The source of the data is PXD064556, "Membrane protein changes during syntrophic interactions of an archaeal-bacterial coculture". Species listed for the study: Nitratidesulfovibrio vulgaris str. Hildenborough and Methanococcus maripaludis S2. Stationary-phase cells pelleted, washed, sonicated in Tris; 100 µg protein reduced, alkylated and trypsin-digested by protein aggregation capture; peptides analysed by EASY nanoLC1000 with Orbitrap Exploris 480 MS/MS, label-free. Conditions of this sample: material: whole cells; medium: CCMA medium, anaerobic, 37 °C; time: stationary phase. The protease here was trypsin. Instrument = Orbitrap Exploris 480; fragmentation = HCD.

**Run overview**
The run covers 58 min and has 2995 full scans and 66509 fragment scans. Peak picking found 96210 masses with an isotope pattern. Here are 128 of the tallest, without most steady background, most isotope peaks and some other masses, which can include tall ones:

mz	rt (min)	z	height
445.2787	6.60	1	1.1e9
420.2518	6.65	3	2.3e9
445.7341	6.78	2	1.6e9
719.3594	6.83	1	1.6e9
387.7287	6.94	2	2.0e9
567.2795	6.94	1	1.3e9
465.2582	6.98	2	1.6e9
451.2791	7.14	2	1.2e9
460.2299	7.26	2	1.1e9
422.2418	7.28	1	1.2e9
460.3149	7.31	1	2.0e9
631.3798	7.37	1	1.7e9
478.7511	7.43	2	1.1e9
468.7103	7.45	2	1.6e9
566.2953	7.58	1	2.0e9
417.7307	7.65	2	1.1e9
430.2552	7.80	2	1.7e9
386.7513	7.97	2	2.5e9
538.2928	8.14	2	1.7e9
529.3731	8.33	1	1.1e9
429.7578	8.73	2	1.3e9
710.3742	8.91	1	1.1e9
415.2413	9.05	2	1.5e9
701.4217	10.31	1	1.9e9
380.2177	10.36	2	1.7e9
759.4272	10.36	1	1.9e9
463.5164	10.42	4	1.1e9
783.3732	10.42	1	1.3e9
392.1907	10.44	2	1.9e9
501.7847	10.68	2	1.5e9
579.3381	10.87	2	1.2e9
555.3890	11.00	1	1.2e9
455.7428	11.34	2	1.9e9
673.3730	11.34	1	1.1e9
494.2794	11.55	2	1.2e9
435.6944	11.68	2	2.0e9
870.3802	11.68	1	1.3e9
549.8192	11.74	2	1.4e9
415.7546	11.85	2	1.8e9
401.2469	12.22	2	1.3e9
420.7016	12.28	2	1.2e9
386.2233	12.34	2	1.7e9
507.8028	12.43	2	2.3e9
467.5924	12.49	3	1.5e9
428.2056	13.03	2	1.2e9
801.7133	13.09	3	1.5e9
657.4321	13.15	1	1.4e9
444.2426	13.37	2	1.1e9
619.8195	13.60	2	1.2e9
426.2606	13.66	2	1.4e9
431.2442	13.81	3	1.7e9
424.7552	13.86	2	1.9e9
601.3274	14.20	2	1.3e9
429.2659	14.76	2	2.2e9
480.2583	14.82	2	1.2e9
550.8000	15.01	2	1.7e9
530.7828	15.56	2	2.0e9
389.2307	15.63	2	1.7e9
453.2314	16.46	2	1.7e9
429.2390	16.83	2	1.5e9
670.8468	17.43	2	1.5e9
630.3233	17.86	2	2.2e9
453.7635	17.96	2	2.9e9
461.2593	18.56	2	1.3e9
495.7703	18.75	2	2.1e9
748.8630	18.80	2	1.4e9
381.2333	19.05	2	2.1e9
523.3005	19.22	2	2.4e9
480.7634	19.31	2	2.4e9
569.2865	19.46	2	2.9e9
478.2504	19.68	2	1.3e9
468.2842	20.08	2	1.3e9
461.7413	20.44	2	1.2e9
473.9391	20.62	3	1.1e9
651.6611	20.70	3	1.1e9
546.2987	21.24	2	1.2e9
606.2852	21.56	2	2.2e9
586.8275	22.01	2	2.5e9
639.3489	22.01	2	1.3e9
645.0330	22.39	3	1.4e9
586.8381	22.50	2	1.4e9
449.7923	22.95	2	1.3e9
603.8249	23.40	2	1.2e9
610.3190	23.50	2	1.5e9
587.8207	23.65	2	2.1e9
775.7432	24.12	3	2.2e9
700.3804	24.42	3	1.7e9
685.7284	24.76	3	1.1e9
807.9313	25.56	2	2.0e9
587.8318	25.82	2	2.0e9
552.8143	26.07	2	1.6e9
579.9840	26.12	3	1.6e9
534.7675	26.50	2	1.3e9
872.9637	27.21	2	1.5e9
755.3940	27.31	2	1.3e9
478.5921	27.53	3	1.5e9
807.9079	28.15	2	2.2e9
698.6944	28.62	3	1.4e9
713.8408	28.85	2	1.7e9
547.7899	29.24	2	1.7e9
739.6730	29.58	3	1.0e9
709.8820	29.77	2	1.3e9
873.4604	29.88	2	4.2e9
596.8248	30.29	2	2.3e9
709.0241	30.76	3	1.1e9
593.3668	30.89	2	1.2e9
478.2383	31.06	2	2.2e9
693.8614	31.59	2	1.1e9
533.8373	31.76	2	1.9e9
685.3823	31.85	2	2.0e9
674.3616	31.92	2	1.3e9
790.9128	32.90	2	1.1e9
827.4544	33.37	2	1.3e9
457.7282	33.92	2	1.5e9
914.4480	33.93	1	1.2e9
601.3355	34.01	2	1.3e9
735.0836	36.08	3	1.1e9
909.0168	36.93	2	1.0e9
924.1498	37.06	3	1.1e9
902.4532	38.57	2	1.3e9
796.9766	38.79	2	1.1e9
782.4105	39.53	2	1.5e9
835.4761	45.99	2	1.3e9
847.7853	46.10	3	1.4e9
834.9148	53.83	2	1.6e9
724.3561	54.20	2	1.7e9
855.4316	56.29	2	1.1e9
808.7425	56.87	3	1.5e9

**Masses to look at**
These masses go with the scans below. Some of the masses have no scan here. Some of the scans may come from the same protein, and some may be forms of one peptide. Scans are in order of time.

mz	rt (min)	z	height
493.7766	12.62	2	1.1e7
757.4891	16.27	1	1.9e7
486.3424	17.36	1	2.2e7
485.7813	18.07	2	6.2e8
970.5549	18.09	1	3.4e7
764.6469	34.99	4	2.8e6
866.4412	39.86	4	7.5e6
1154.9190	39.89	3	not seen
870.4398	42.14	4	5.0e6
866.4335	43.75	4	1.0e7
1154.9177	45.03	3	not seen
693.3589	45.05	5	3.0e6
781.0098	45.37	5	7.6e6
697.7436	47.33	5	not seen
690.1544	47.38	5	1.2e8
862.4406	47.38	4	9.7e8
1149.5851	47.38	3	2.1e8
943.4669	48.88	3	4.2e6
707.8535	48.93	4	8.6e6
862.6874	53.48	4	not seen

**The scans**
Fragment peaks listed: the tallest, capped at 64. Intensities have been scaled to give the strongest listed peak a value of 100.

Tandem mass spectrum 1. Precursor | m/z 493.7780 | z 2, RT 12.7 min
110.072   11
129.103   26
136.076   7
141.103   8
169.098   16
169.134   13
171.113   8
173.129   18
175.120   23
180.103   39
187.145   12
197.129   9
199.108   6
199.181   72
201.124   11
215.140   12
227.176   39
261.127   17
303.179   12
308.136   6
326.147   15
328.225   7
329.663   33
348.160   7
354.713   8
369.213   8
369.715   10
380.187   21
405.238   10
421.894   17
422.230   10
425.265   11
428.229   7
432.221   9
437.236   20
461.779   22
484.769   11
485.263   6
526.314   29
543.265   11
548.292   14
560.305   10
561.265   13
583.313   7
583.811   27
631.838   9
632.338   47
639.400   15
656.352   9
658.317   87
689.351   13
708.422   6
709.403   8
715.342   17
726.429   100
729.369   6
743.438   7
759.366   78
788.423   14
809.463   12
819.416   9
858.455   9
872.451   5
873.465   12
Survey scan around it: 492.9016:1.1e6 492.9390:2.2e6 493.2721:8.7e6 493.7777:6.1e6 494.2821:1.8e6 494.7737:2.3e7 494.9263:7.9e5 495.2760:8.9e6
Peak annotations: y(1) 175.12, y(3) 425.27, y(4) 526.31, y(5) 639.40, y(6) 726.43, y(7) 873.47, y(7)(2+) 437.24, b(2) 261.13, b(3) 348.16, y(6)-H2O 708.42, y(6)-NH3 709.40, y(6)-H2O(2+) 354.71, y(7)-CH4SO 809.46, y(7)-CH4SO(2+) 405.24, y(7)-H2O(2+) 428.23, b(2)-CH4SO 197.13, prec-CH4SO(2+) 461.78, prec-H2O(2+) 484.77, prec-NH3(2+) 485.26, imm(H) 110.07
First choice: LM[Oxidation]SITHIR
Est. probability: 99%
Close rivals: none in contention
Source protein: Sulfite reductase, dissimilatory-type subunit beta (dsvB, P45575, Nitratidesulfovibrio vulgaris)
Probable second peptide in the scan: LITPEEQR, charge 2, m/z 493.27; its peaks: b(2) 227.18, y(2) 303.18, b(3) 328.23, y(3) 432.22, y(4) 561.27, y(5) 658.32, y(6) 759.37, y(7) 872.45

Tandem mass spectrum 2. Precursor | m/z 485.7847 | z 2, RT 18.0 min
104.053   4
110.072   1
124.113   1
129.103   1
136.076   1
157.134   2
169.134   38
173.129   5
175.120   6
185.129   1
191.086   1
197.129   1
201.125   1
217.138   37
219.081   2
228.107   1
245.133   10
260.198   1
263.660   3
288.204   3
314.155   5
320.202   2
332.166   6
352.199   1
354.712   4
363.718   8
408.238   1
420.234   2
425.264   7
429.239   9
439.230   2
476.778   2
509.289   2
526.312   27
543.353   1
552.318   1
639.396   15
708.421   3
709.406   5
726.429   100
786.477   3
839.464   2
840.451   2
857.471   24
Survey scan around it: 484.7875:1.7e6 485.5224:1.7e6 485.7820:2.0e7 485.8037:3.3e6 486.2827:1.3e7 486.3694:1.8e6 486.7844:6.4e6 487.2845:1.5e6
Against scan 1, this peptide measures about 15.99 Da lighter. The peaks in common include that scan's y(1), y(3), y(4), y(5) and y(6). Moved by the same mass, divided by the ion's charge: that scan's b(2) to 245.13, b(3) to 332.17, y(7) to 857.47, y(7)(2+) to 429.24.
Peak annotations: y(1) 175.12, y(2) 288.20, y(3) 425.26, y(4) 526.31, y(4)(2+) 263.66, y(5) 639.40, y(5)(2+) 320.20, y(6) 726.43, y(6)(2+) 363.72, y(7) 857.47, y(7)(2+) 429.24, b(2) 245.13, b(3) 332.17, y(3)-NH3 408.24, y(4)-NH3 509.29, y(6)-H2O 708.42, y(6)-NH3 709.41, y(6)-H2O(2+) 354.71, y(7)-H2O 839.46, y(7)-NH3 840.45, y(7)-H2O(2+) 420.23, b(3)-H2O 314.16, a(2) 217.14, prec-H2O(2+) 476.78, internal SI-CO 173.13, internal MS-CO 191.09, internal SI 201.13, internal MS 219.08, internal ITH 352.20, internal SITH 439.23, imm(M) 104.05, imm(H) 110.07
First choice: LMSITHIR
Est. probability: 99%
Close rivals: none in contention
Source protein: Sulfite reductase, dissimilatory-type subunit beta (dsvB, P45575, Nitratidesulfovibrio vulgaris)

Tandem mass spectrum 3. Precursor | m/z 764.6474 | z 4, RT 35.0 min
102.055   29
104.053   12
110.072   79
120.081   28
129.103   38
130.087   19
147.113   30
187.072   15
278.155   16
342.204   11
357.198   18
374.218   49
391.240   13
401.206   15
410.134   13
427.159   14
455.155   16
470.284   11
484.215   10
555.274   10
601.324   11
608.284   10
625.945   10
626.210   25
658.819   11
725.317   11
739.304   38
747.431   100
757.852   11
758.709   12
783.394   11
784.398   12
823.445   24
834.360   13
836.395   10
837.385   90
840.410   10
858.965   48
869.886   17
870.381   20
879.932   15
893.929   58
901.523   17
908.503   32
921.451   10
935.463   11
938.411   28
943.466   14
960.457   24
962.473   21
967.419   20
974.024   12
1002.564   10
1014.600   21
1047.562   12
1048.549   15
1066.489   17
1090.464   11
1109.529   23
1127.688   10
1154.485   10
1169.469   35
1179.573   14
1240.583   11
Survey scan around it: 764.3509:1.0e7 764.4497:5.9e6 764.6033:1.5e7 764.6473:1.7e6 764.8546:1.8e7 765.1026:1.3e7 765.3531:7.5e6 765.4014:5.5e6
Peak annotations: y(9) 1002.56, y(15)(2+) 823.45, y(16)(2+) 858.97, y(17)(2+) 908.50, y(18)(2+) 974.02, y(19)(2+) 1047.56, b(8) 962.47, b(9)(2+) 555.27, b(10) 1240.58, y(7)-NH3(2+) 401.21, imm(E) 102.06, imm(M) 104.05, imm(F) 120.08
First choice: FTTRNNVEFMVADEASLKALKEDLASR
Est. probability: 60%
Close rivals: none in contention
Source protein: Sulfite reductase, dissimilatory-type subunit beta (dsvB, P45575, Nitratidesulfovibrio vulgaris), if the peptide is right

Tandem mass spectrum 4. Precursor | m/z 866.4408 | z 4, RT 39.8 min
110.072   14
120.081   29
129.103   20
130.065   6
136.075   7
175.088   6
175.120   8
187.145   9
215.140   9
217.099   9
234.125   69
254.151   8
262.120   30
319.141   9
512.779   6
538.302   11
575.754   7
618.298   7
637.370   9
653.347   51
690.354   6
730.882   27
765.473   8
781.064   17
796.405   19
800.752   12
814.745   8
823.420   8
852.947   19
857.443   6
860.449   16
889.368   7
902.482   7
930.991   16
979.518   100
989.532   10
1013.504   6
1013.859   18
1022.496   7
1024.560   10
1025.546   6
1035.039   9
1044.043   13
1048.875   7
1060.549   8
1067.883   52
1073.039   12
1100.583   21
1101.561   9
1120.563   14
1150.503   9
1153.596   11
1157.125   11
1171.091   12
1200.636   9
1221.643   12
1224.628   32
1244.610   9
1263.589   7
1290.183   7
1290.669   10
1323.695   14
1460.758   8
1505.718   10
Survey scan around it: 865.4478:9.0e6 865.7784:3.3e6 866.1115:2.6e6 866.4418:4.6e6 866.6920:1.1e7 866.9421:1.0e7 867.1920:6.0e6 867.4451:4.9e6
Peak annotations: y(1) 175.12, y(4) 538.30, y(5) 637.37, y(6) 765.47, y(9) 1024.56, y(9)(2+) 512.78, y(10) 1153.60, y(11) 1224.63, y(12) 1323.70, y(13) 1460.76, y(13)(2+) 730.88, y(14)(2+) 796.41, y(15)(2+) 852.95, y(16)(2+) 902.48, y(17)(2+) 930.99, y(18)(2+) 979.52, y(18)(3+) 653.35, y(19)(2+) 1044.04, y(20)(2+) 1100.58, y(21)(2+) 1157.13, y(22)(2+) 1221.64, y(23)(2+) 1290.18, y(23)(3+) 860.45, y(27)(3+) 1048.88, y(28)(3+) 1067.88, b(2) 262.12, b(3) 319.14, b(9) 1150.50, b(9)(2+) 575.75, b(10) 1263.59, b(12) 1505.72, y(19)-H2O(2+) 1035.04, a(2) 234.13, internal PGV 254.15, imm(H) 110.07, imm(F) 120.08, imm(Y) 136.08
First choice: NFGSW[Oxidation]LYHEILEPGVLMHVAESGDKVYTVR
Est. probability: 90%
Close rivals: NFGSWLYH[Oxidation]EILEPGVLMHVAESGDKVYTVR, probability 5%
Source protein: Sulfite reductase, dissimilatory-type subunit beta (dsvB, P45575, Nitratidesulfovibrio vulgaris)

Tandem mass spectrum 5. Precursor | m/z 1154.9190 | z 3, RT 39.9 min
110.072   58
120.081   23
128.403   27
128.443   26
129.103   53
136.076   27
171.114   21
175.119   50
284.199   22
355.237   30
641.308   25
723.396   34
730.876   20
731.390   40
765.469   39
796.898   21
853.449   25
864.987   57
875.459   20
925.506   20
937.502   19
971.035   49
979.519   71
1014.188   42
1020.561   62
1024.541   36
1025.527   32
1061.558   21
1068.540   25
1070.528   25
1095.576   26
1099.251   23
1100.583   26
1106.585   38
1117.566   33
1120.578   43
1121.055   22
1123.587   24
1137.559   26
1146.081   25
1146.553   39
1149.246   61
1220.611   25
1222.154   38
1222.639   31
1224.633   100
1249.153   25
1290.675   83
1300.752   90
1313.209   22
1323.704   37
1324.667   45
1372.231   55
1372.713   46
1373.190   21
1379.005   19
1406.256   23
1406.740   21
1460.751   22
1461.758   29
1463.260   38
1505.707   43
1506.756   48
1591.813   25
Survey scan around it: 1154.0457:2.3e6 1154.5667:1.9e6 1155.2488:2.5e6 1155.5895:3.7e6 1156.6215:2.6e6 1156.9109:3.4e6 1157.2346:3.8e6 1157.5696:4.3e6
Same neutral mass as scan 4, at another charge and at about the same time. Recurring here: that scan's y(6), y(9), y(11), y(12), y(13), y(13)(2+), y(18)(2+) and y(20)(2+).
Peak annotations: y(1) 175.12, y(6) 765.47, y(8) 937.50, y(9) 1024.54, y(11) 1224.63, y(12) 1323.70, y(13) 1460.75, y(13)(2+) 730.88, y(14) 1591.81, y(18)(2+) 979.52, y(20)(2+) 1100.58, b(12) 1505.71, b(18)(2+) 1070.53, b(20)-H2O(2+) 1146.55, prec-NH3(3+) 1149.25, imm(H) 110.07, imm(F) 120.08, imm(Y) 136.08, y(13) 13C 1461.76
First choice: NFGSW[Oxidation]LYHEILEPGVLMHVAESGDKVYTVR
Est. probability: 75%
Close rivals: NFGSWLYH[Oxidation]EILEPGVLMHVAESGDKVYTVR, probability 15%
Source protein: Sulfite reductase, dissimilatory-type subunit beta (dsvB, P45575, Nitratidesulfovibrio vulgaris)

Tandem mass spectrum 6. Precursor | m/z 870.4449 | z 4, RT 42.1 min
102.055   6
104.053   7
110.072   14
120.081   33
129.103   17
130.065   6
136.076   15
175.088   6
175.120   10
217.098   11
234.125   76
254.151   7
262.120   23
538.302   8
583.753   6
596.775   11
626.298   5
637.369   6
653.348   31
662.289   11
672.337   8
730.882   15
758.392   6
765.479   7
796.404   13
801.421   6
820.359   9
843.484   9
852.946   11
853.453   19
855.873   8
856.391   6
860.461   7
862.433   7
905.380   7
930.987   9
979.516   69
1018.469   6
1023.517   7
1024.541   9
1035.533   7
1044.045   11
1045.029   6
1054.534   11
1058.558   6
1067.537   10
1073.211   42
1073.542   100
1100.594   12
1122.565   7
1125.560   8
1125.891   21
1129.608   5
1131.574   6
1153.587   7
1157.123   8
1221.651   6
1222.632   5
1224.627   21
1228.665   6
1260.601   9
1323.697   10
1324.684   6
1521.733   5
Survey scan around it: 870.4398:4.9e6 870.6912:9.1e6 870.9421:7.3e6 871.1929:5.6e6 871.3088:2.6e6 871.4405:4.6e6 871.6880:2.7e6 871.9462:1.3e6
Against scan 4, this peptide measures about 16.02 Da heavier. Shared peaks include that scan's y(15)(2+), y(17)(2+), y(18)(2+), y(18)(3+), y(19)(2+), y(21)(2+), y(22)(2+) and y(23)(3+). Moved by the same mass, divided by the ion's charge: that scan's b(9)(2+) to 583.75, y(28)(3+) to 1073.21.
Peak annotations: y(1) 175.12, y(4) 538.30, y(5) 637.37, y(9) 1024.54, y(10) 1153.59, y(11) 1224.63, y(12) 1323.70, y(13)(2+) 730.88, y(14)(2+) 796.40, y(15)(2+) 852.95, y(17)(2+) 930.99, y(18)(2+) 979.52, y(18)(3+) 653.35, y(19)(2+) 1044.05, y(21)(2+) 1157.12, y(22)(2+) 1221.65, y(23)(3+) 860.46, y(28)(3+) 1073.21, b(2) 262.12, b(9)(2+) 583.75, y(19)-NH3(2+) 1035.53, a(2) 234.13, internal PGV 254.15, imm(E) 102.06, imm(M) 104.05, imm(H) 110.07, imm(F) 120.08, imm(Y) 136.08, y(15)(2+) 13C 853.45, y(28)(3+) 13C 1073.54
First choice: NFGSW[Dioxidation]LYHEILEPGVLMHVAESGDKVYTVR
Est. probability: 80%
Close rivals: none in contention
Source protein: Sulfite reductase, dissimilatory-type subunit beta (dsvB, P45575, Nitratidesulfovibrio vulgaris), if the peptide is right

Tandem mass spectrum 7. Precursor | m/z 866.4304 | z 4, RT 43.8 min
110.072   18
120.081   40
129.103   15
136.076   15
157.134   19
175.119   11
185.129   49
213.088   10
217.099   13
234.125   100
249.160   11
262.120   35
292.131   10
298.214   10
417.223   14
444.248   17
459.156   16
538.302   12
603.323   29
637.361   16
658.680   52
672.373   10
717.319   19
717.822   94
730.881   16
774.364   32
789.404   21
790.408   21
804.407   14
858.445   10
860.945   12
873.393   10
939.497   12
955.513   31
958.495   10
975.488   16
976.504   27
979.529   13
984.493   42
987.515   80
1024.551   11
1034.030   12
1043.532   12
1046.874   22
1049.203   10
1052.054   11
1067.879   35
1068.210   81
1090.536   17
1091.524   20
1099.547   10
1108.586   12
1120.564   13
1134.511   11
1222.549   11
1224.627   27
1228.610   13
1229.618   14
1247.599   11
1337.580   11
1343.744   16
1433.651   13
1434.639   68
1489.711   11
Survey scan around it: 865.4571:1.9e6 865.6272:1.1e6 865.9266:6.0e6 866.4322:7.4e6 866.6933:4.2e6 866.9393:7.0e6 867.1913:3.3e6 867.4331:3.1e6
Same precursor as scan 4, but 4 min later. A modification may sit on another residue here, which would move the fragments between the two sites. The peaks in common include scan 4's b(2), y(1), y(4), y(5), y(9), y(11), y(13)(2+) and y(28)(3+).
Peak annotations: y(1) 175.12, y(4) 538.30, y(5) 637.36, y(9) 1024.55, y(11) 1224.63, y(13)(2+) 730.88, y(14)(2+) 804.41, y(15)(2+) 860.95, y(18)(2+) 987.52, y(18)(3+) 658.68, y(19)(2+) 1052.05, y(20)(2+) 1108.59, y(28)(3+) 1067.88, b(2) 262.12, b(9) 1134.51, b(10) 1247.60, b(12) 1489.71, y(18)-CH4SO(2+) 955.51, y(19)-NH3(2+) 1043.53, a(2) 234.13, internal FGS 292.13, imm(H) 110.07, imm(F) 120.08, imm(Y) 136.08, y(28)(3+) 13C 1068.21
First choice: NFGSWLYHEILEPGVLM[Oxidation]HVAESGDKVYTVR
Est. probability: 90%
Close rivals: none in contention
Source protein: Sulfite reductase, dissimilatory-type subunit beta (dsvB, P45575, Nitratidesulfovibrio vulgaris)
Probable second peptide in the scan: ALLPDMDWWSVQNR, charge 2, m/z 865.93; its peaks: b(2) 185.13, b(3) 298.21, y(3) 417.22, y(5) 603.32, y(6) 789.40, y(7) 975.49

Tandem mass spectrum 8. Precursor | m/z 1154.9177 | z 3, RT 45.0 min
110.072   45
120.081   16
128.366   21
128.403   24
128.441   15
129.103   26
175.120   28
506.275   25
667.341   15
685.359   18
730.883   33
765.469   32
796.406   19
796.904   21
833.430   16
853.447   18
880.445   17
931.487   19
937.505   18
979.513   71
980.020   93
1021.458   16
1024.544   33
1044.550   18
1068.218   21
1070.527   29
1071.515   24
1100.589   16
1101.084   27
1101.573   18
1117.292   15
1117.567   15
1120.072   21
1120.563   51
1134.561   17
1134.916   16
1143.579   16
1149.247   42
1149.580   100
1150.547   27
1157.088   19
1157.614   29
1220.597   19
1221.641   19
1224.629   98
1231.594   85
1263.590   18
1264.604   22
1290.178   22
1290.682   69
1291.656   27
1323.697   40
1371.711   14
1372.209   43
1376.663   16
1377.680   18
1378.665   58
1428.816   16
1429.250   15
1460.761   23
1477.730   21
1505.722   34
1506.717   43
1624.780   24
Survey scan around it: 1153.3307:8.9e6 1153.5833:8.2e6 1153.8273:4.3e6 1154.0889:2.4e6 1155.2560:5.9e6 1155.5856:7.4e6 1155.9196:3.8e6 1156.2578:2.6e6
The same neutral mass as scan 4, in a different charge state, but 5 min later. Shared peaks include scan 4's y(12), y(13), y(13)(2+), y(14)(2+), y(18)(2+), y(20)(2+), y(22)(2+) and y(23)(2+).
Peak annotations: y(1) 175.12, y(6) 765.47, y(8) 937.51, y(9) 1024.54, y(11) 1224.63, y(12) 1323.70, y(13) 1460.76, y(13)(2+) 730.88, y(14)(2+) 796.41, y(18)(2+) 979.51, y(20)(2+) 1100.59, y(22)(2+) 1221.64, y(23)(2+) 1290.18, y(24)(2+) 1371.71, b(8) 1021.46, b(10) 1263.59, b(11) 1376.66, b(12) 1505.72, b(18)(2+) 1070.53, b(19)(2+) 1120.07, prec-NH3(3+) 1149.25, imm(H) 110.07, imm(F) 120.08, y(14)(2+) 13C 796.90, y(18)(2+) 13C 980.02, y(20)(2+) 13C 1101.08, prec-NH3(3+) 13C 1149.58, b(10) 13C 1264.60, y(24)(2+) 13C 1372.21, b(12) 13C 1506.72
First choice: NFGSW[Oxidation]LYHEILEPGVLMHVAESGDKVYTVR
Est. probability: 90%
Close rivals: none in contention
Source protein: Sulfite reductase, dissimilatory-type subunit beta (dsvB, P45575, Nitratidesulfovibrio vulgaris)
Probable second peptide in the scan: GLGTEQVFVFPWDQAGAPAYR, charge 2, m/z 1155.08; its peaks: y(4) 506.28, b(7) 685.36, y(8) 833.43, y(11) 1231.59, y(12) 1378.67, y(13) 1477.73

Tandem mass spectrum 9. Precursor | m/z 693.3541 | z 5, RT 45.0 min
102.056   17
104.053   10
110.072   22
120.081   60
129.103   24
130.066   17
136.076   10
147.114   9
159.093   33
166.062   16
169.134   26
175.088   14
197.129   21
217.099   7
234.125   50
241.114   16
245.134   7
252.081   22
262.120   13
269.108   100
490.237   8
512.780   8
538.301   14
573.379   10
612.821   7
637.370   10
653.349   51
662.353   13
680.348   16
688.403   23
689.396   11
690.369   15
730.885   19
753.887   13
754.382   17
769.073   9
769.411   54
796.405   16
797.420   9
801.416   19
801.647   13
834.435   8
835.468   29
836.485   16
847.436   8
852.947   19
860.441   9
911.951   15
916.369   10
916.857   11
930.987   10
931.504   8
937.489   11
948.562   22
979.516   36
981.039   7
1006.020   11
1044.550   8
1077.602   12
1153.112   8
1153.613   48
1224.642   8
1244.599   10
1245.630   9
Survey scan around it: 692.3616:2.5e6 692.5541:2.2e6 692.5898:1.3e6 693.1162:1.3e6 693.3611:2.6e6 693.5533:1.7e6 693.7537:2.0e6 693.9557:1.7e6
The same neutral mass as scan 4, in a different charge state, but 5 min later. Recurring here: that scan's y(9)(2+), y(11), y(13)(2+), y(14)(2+), y(15)(2+), y(17)(2+), y(18)(2+) and y(18)(3+).
Peak annotations: y(4) 538.30, y(5) 637.37, y(9)(2+) 512.78, y(11) 1224.64, y(11)(2+) 612.82, y(12)(2+) 662.35, y(13)(2+) 730.89, y(14)(2+) 796.41, y(15)(2+) 852.95, y(17)(2+) 930.99, y(18)(2+) 979.52, y(18)(3+) 653.35, b(2) 262.12, a(2) 234.13, imm(E) 102.06, imm(M) 104.05, imm(H) 110.07, imm(F) 120.08, imm(Y) 136.08, imm(W) 159.09
First choice: NFGSW[Oxidation]LYHEILEPGVLMHVAESGDKVYTVR
Est. probability: 75%
Close rivals: NFGSWLYH[Oxidation]EILEPGVLMHVAESGDKVYTVR, probability 15%
Source protein: Sulfite reductase, dissimilatory-type subunit beta (dsvB, P45575, Nitratidesulfovibrio vulgaris)
Probable second peptide in the scan: MHPVPVVHSVEFFWELFDQGKIK, charge 4, m/z 693.12; its peaks: y(1) 147.11, b(2) 269.11, y(5) 573.38, y(6) 688.40, y(7) 835.47, y(8) 948.56, y(9) 1077.60

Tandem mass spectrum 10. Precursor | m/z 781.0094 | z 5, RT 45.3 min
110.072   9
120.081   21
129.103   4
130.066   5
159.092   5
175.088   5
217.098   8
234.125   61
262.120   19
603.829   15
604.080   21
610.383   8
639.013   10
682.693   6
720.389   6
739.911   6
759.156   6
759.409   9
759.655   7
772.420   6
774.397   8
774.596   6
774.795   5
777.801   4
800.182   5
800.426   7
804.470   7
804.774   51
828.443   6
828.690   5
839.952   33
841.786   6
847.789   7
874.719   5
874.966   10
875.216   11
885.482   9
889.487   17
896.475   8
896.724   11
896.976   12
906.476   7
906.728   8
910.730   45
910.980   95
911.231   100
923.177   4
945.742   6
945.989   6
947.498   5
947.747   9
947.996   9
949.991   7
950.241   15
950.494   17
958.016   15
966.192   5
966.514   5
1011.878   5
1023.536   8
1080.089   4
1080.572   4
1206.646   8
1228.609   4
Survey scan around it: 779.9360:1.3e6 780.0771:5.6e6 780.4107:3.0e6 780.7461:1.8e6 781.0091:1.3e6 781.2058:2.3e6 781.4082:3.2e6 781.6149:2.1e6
Against scan 7, this peptide measures about 438.32 Da heavier. Recurring here: that scan's b(2). Moved by the same mass, divided by the ion's charge: scan 7's y(15)(2+) to 1080.09 (y(20)(2+) here), y(18)(3+) to 804.77 (y(23)(3+) here).
Peak annotations: y(14)(2+) 739.91, y(16)(2+) 839.95, y(17)(2+) 889.49, y(18)(2+) 958.02, y(18)(3+) 639.01, y(19)(2+) 1023.54, y(19)(3+) 682.69, y(20)(2+) 1080.09, y(20)(3+) 720.39, y(22)(3+) 772.42, y(23)(2+) 1206.65, y(23)(3+) 804.77, y(24)(3+) 847.79, y(25)(3+) 885.48, y(26)(3+) 923.18, y(27)(3+) 966.19, y(28)(3+) 1011.88, b(2) 262.12, a(2) 234.13, imm(H) 110.07, imm(F) 120.08, imm(W) 159.09
First choice: NFGSWLYHEILEPGVLMHVAESGDKVYTVRVGAAR
Est. probability: 90%
Close rivals: none in contention
Source protein: Sulfite reductase, dissimilatory-type subunit beta (dsvB, P45575, Nitratidesulfovibrio vulgaris)

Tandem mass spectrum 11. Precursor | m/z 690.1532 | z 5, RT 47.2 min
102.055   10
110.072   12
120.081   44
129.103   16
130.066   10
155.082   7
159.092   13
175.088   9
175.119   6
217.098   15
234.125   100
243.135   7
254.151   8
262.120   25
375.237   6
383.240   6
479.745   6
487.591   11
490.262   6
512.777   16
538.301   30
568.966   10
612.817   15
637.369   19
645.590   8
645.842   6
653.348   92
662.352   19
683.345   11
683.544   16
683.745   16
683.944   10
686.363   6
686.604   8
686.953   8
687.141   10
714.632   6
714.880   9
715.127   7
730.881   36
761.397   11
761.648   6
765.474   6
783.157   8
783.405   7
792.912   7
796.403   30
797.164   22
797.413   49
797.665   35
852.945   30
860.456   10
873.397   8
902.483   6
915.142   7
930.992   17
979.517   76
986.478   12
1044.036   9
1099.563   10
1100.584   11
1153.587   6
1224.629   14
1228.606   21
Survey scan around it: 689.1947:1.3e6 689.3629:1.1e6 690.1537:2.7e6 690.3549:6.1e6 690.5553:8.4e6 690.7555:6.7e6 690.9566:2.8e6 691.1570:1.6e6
Compared with scan 7, this peptide measures about 15.96 Da lighter. The peaks in common include that scan's b(2), y(1), y(4), y(5), y(11) and y(13)(2+). Shifted by that mass, divided by the ion's charge: that scan's y(15)(2+) to 852.95, y(18)(2+) to 979.52, y(18)(3+) to 653.35, y(20)(2+) to 1100.58.
Peak annotations: y(1) 175.12, y(3) 375.24, y(4) 538.30, y(5) 637.37, y(6)(2+) 383.24, y(9)(2+) 512.78, y(10) 1153.59, y(11) 1224.63, y(11)(2+) 612.82, y(12)(2+) 662.35, y(13)(2+) 730.88, y(13)(3+) 487.59, y(14)(2+) 796.40, y(15)(2+) 852.95, y(15)(3+) 568.97, y(16)(2+) 902.48, y(17)(2+) 930.99, y(18)(2+) 979.52, y(18)(3+) 653.35, y(19)(2+) 1044.04, y(20)(2+) 1100.58, y(23)(3+) 860.46, b(2) 262.12, a(2) 234.13, internal PG 155.08, internal EI 243.14, internal PGV 254.15, imm(E) 102.06, imm(H) 110.07, imm(F) 120.08, imm(W) 159.09
First choice: NFGSWLYHEILEPGVLMHVAESGDKVYTVR
Est. probability: 99%
Close rivals: none in contention
Source protein: Sulfite reductase, dissimilatory-type subunit beta (dsvB, P45575, Nitratidesulfovibrio vulgaris)

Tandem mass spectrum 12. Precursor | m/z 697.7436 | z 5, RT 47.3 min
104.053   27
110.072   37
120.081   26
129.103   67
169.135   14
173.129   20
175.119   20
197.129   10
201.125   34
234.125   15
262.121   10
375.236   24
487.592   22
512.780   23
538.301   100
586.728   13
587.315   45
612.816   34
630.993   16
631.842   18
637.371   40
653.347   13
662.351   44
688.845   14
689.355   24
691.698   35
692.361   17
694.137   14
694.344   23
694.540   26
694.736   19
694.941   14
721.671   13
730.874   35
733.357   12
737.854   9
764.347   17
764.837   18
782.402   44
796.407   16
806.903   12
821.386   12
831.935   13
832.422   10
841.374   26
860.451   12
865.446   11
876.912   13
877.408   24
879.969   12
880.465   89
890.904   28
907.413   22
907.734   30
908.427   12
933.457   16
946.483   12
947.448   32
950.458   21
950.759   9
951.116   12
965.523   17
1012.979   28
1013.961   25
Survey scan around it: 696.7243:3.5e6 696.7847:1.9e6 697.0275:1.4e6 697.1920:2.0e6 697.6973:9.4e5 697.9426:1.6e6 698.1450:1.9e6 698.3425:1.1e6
Against scan 11, this peptide measures about 37.95 Da heavier. The peaks in common include scan 11's y(5), y(9)(2+), y(11)(2+), y(12)(2+), y(13)(2+), y(13)(3+), y(14)(2+) and y(18)(3+).
Peak annotations: y(1) 175.12, y(3) 375.24, y(4) 538.30, y(5) 637.37, y(9)(2+) 512.78, y(11)(2+) 612.82, y(12)(2+) 662.35, y(13)(2+) 730.87, y(13)(3+) 487.59, y(14)(2+) 796.41, y(18)(3+) 653.35, b(2) 262.12, b(9)(2+) 586.73, b(12)(2+) 764.35, b(14)(2+) 841.37, b(15)(2+) 890.90, b(16)(2+) 947.45, b(17)(2+) 1012.98, b(24)(3+) 907.41, a(2) 234.13, prec-H2O(5+) 694.14, prec-NH3(5+) 694.34, internal TV-CO 173.13, internal TV 201.13, imm(M) 104.05, imm(H) 110.07, imm(F) 120.08, prec-NH3(5+) 13C 694.54, prec-NH3(5+) 13C2 694.74, prec-NH3(5+) 13C3 694.94
First choice: NFGSWLYHEILEPGVLMHVAESGDKVYTVR + a calcium ion in place of two protons (+37.947 Da) (site open)
Est. probability: 90%
Close rivals: none in contention
Source protein: Sulfite reductase, dissimilatory-type subunit beta (dsvB, P45575, Nitratidesulfovibrio vulgaris)

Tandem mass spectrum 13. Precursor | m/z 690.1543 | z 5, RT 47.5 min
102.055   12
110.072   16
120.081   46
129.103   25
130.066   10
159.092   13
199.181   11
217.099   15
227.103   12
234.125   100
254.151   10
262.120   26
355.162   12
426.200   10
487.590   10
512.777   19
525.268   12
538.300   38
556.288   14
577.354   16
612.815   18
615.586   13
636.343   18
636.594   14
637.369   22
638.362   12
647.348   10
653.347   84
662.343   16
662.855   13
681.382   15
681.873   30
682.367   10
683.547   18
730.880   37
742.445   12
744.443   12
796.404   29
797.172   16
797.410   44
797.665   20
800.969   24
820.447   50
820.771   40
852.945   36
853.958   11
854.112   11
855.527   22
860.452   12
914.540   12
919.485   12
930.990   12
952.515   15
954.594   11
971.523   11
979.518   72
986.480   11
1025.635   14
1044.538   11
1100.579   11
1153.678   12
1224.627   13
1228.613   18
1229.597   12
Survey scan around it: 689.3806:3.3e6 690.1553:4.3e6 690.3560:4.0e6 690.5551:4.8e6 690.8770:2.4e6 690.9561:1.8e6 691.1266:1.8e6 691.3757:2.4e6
Same precursor as scan 11 and at about the same time. The peaks in common include scan 11's y(13)(3+), y(14)(2+), y(15)(2+), y(17)(2+), y(18)(2+), y(18)(3+), y(20)(2+) and y(23)(3+).
Peak annotations: y(4) 538.30, y(5) 637.37, y(9)(2+) 512.78, y(11) 1224.63, y(11)(2+) 612.82, y(13)(2+) 730.88, y(13)(3+) 487.59, y(14)(2+) 796.40, y(15)(2+) 852.95, y(17)(2+) 930.99, y(18)(2+) 979.52, y(18)(3+) 653.35, y(20)(2+) 1100.58, y(23)(3+) 860.45, b(2) 262.12, a(2) 234.13, internal EP 227.10, internal PGV 254.15, imm(E) 102.06, imm(H) 110.07, imm(F) 120.08, imm(W) 159.09
First choice: NFGSWLYHEILEPGVLMHVAESGDKVYTVR
Est. probability: 90%
Close rivals: none in contention
Source protein: Sulfite reductase, dissimilatory-type subunit beta (dsvB, P45575, Nitratidesulfovibrio vulgaris)

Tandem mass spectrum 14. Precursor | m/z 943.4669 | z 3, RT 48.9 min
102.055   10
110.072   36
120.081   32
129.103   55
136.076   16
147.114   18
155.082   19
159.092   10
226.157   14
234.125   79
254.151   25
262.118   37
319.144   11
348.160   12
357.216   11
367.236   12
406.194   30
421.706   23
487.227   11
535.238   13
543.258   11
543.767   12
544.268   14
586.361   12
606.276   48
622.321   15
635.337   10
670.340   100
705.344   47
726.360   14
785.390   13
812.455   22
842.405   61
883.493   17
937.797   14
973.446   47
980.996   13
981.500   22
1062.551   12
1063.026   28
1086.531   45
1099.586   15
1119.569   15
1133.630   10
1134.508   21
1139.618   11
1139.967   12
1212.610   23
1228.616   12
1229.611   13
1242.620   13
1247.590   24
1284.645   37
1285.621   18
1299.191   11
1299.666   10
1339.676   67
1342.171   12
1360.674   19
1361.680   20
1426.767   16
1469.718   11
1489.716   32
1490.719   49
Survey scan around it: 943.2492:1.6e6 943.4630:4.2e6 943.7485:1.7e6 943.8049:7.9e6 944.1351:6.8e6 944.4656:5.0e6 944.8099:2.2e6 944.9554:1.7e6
Against scan 11, the neutral mass is about 618.35 Da lighter. Shared peaks include that scan's b(2). Moved by the same mass, divided by the ion's charge: that scan's y(10) to 535.24 (y(5) here), y(11) to 606.28 (y(6) here), y(13)(2+) to 421.71 (y(8)(2+) here), y(14)(2+) to 487.23 (y(9)(2+) here), y(15)(2+) to 543.77 (y(10)(2+) here).
Peak annotations: y(1) 147.11, y(4) 406.19, y(5) 535.24, y(6) 606.28, y(8) 842.41, y(8)(2+) 421.71, y(9) 973.45, y(9)(2+) 487.23, y(10) 1086.53, y(10)(2+) 543.77, y(12) 1242.62, y(13) 1339.68, y(13)(2+) 670.34, y(18)(2+) 981.00, b(2) 262.12, b(3) 319.14, b(6) 705.34, b(9) 1134.51, b(10) 1247.59, b(11) 1360.67, b(12) 1489.72, y(1)-H2O 129.10, a(2) 234.13, prec-NH3(3+) 937.80, internal PG 155.08, internal PGV 254.15, internal PGVL 367.24, internal LYHE 543.26, internal PGVLMH 635.34, imm(E) 102.06, imm(H) 110.07, imm(F) 120.08, imm(Y) 136.08, imm(W) 159.09, y(10)(2+) 13C 544.27, y(18)(2+) 13C 981.50, b(11) 13C 1361.68, b(12) 13C 1490.72
First choice: NFGSWLYHEILEPGVLMHVAESGDK
Est. probability: 99%
Close rivals: none in contention
Source protein: Sulfite reductase, dissimilatory-type subunit beta (dsvB, P45575, Nitratidesulfovibrio vulgaris)
Probable second peptide in the scan: VKEPLKSEFELFKEGQILFTYLHLAPEPQLTK, charge 4, m/z 944.03; its peaks: b(3) 357.22, y(5) 586.36, y(7) 812.46, y(8) 883.49, y(10) 1133.63

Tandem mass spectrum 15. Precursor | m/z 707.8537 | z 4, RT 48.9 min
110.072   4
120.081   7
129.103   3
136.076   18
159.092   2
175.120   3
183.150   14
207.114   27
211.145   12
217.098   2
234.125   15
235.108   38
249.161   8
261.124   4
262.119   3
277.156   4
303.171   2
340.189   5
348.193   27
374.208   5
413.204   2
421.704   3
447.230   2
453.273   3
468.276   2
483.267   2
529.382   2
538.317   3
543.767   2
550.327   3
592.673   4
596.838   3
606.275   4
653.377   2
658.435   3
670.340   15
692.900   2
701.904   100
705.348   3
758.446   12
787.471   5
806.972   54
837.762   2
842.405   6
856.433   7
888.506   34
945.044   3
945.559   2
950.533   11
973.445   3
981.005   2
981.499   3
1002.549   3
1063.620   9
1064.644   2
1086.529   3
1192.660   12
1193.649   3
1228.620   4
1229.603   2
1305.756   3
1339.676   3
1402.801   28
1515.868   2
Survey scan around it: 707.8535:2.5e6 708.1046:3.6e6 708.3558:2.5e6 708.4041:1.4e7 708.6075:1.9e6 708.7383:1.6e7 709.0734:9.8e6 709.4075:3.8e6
The same neutral mass as scan 14, in a different charge state and at about the same time. Shared peaks include scan 14's y(8), y(8)(2+), y(9), y(10), y(10)(2+), y(13), y(13)(2+) and y(18)(2+).
Peak annotations: y(6) 606.28, y(8) 842.41, y(8)(2+) 421.70, y(9) 973.45, y(10) 1086.53, y(10)(2+) 543.77, y(13) 1339.68, y(13)(2+) 670.34, y(13)(3+) 447.23, y(18)(2+) 981.01, b(2) 262.12, y(1)-H2O 129.10, a(2) 234.13, imm(H) 110.07, imm(F) 120.08, imm(Y) 136.08, imm(W) 159.09, y(18)(2+) 13C 981.50
First choice: NFGSWLYHEILEPGVLMHVAESGDK
Est. probability: 90%
Close rivals: none in contention
Source protein: Sulfite reductase, dissimilatory-type subunit beta (dsvB, P45575, Nitratidesulfovibrio vulgaris)
Probable second peptide in the scan: AYLYPLPIELYEELKIR, charge 3, m/z 708.40; its peaks: y(1) 175.12, b(2) 235.11, b(3) 348.19, y(4) 529.38, y(6) 787.47, y(7) 950.53, y(8) 1063.62, y(9) 1192.66, y(11) 1402.80

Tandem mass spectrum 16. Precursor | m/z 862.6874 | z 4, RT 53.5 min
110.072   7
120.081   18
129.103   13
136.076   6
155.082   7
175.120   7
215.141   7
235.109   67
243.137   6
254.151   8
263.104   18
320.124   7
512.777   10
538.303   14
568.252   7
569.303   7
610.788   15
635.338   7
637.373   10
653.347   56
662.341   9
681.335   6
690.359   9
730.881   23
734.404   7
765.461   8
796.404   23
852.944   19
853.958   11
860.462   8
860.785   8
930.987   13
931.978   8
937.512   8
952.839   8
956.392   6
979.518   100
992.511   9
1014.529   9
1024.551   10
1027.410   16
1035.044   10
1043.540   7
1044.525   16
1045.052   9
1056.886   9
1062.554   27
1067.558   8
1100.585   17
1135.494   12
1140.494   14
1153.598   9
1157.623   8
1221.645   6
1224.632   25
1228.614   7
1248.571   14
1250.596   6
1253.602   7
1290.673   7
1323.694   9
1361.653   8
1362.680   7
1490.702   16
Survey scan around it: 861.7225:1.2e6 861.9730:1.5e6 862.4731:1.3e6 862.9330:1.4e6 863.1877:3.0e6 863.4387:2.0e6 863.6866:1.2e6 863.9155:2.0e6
Compared with scan 13, this peptide measures about 0.99 Da heavier. The peaks in common include that scan's y(13)(2+), y(14)(2+), y(15)(2+), y(17)(2+), y(18)(2+), y(18)(3+), y(20)(2+) and y(23)(3+). Moved by the same mass: scan 13's b(2) to 263.10.
Peak annotations: y(1) 175.12, y(4) 538.30, y(5) 637.37, y(6) 765.46, y(8) 937.51, y(9) 1024.55, y(9)(2+) 512.78, y(10) 1153.60, y(11) 1224.63, y(12) 1323.69, y(12)(2+) 662.34, y(13)(2+) 730.88, y(14)(2+) 796.40, y(15)(2+) 852.94, y(17)(2+) 930.99, y(18)(2+) 979.52, y(18)(3+) 653.35, y(20)(2+) 1100.59, y(22)(2+) 1221.65, y(23)(3+) 860.46, y(26)(3+) 1014.53, y(27)(3+) 1043.54, y(28)(3+) 1062.55, b(2) 263.10, b(3) 320.12, b(9) 1135.49, b(9)(2+) 568.25, b(10) 1248.57, b(11) 1361.65, b(11)(2+) 681.34, b(12) 1490.70, y(19)-H2O(2+) 1035.04, y(24)-H2O(2+) 1362.68, a(2) 235.11, internal PG 155.08, internal EI-CO 215.14, internal EI 243.14, internal PGV 254.15, internal PGVLMH 635.34, imm(H) 110.07, imm(F) 120.08, imm(Y) 136.08
First choice: N[Deamidated]FGSWLYHEILEPGVLMHVAESGDKVYTVR
Est. probability: 95%
Close rivals: none in contention
Source protein: Sulfite reductase, dissimilatory-type subunit beta (dsvB, P45575, Nitratidesulfovibrio vulgaris)

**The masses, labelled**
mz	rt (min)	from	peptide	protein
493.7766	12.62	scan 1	LM[Oxidation]SITHIR	dsvB
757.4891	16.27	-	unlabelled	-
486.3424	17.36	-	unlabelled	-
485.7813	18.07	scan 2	LMSITHIR	dsvB
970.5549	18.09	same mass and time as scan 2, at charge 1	LMSITHIR	dsvB
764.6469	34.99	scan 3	FTTRNNVEFMVADEASLKALKEDLASR (uncertain)	dsvB, if the peptide is right
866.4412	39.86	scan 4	NFGSW[Oxidation]LYHEILEPGVLMHVAESGDKVYTVR (site uncertain)	dsvB
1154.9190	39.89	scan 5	NFGSW[Oxidation]LYHEILEPGVLMHVAESGDKVYTVR (site uncertain)	dsvB
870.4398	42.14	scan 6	NFGSW[Dioxidation]LYHEILEPGVLMHVAESGDKVYTVR (uncertain)	dsvB, if the peptide is right
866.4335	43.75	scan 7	NFGSWLYHEILEPGVLM[Oxidation]HVAESGDKVYTVR	dsvB
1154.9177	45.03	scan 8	NFGSW[Oxidation]LYHEILEPGVLMHVAESGDKVYTVR	dsvB
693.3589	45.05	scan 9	NFGSW[Oxidation]LYHEILEPGVLMHVAESGDKVYTVR (site uncertain)	dsvB
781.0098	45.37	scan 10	NFGSWLYHEILEPGVLMHVAESGDKVYTVRVGAAR	dsvB
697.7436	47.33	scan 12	NFGSWLYHEILEPGVLMHVAESGDKVYTVR with a calcium ion in place of two protons (+37.947 Da) (unlocalised)	dsvB
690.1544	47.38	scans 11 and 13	NFGSWLYHEILEPGVLMHVAESGDKVYTVR	dsvB
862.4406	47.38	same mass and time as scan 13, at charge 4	NFGSWLYHEILEPGVLMHVAESGDKVYTVR	dsvB
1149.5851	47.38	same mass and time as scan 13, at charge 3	NFGSWLYHEILEPGVLMHVAESGDKVYTVR	dsvB
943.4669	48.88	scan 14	NFGSWLYHEILEPGVLMHVAESGDK	dsvB
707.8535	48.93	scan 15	NFGSWLYHEILEPGVLMHVAESGDK	dsvB
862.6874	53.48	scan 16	N[Deamidated]FGSWLYHEILEPGVLMHVAESGDKVYTVR	dsvB

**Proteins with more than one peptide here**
- Scans 1, 2, 4, 5, 7, 8, 9, 10, 11, 12, 13, 14, 15 and 16: 4 peptides of Sulfite reductase, dissimilatory-type subunit beta (dsvB, P45575, Nitratidesulfovibrio vulgaris). These scans cover residues 37-79 of its 381 residues. Scans 3 and 6 may belong here too.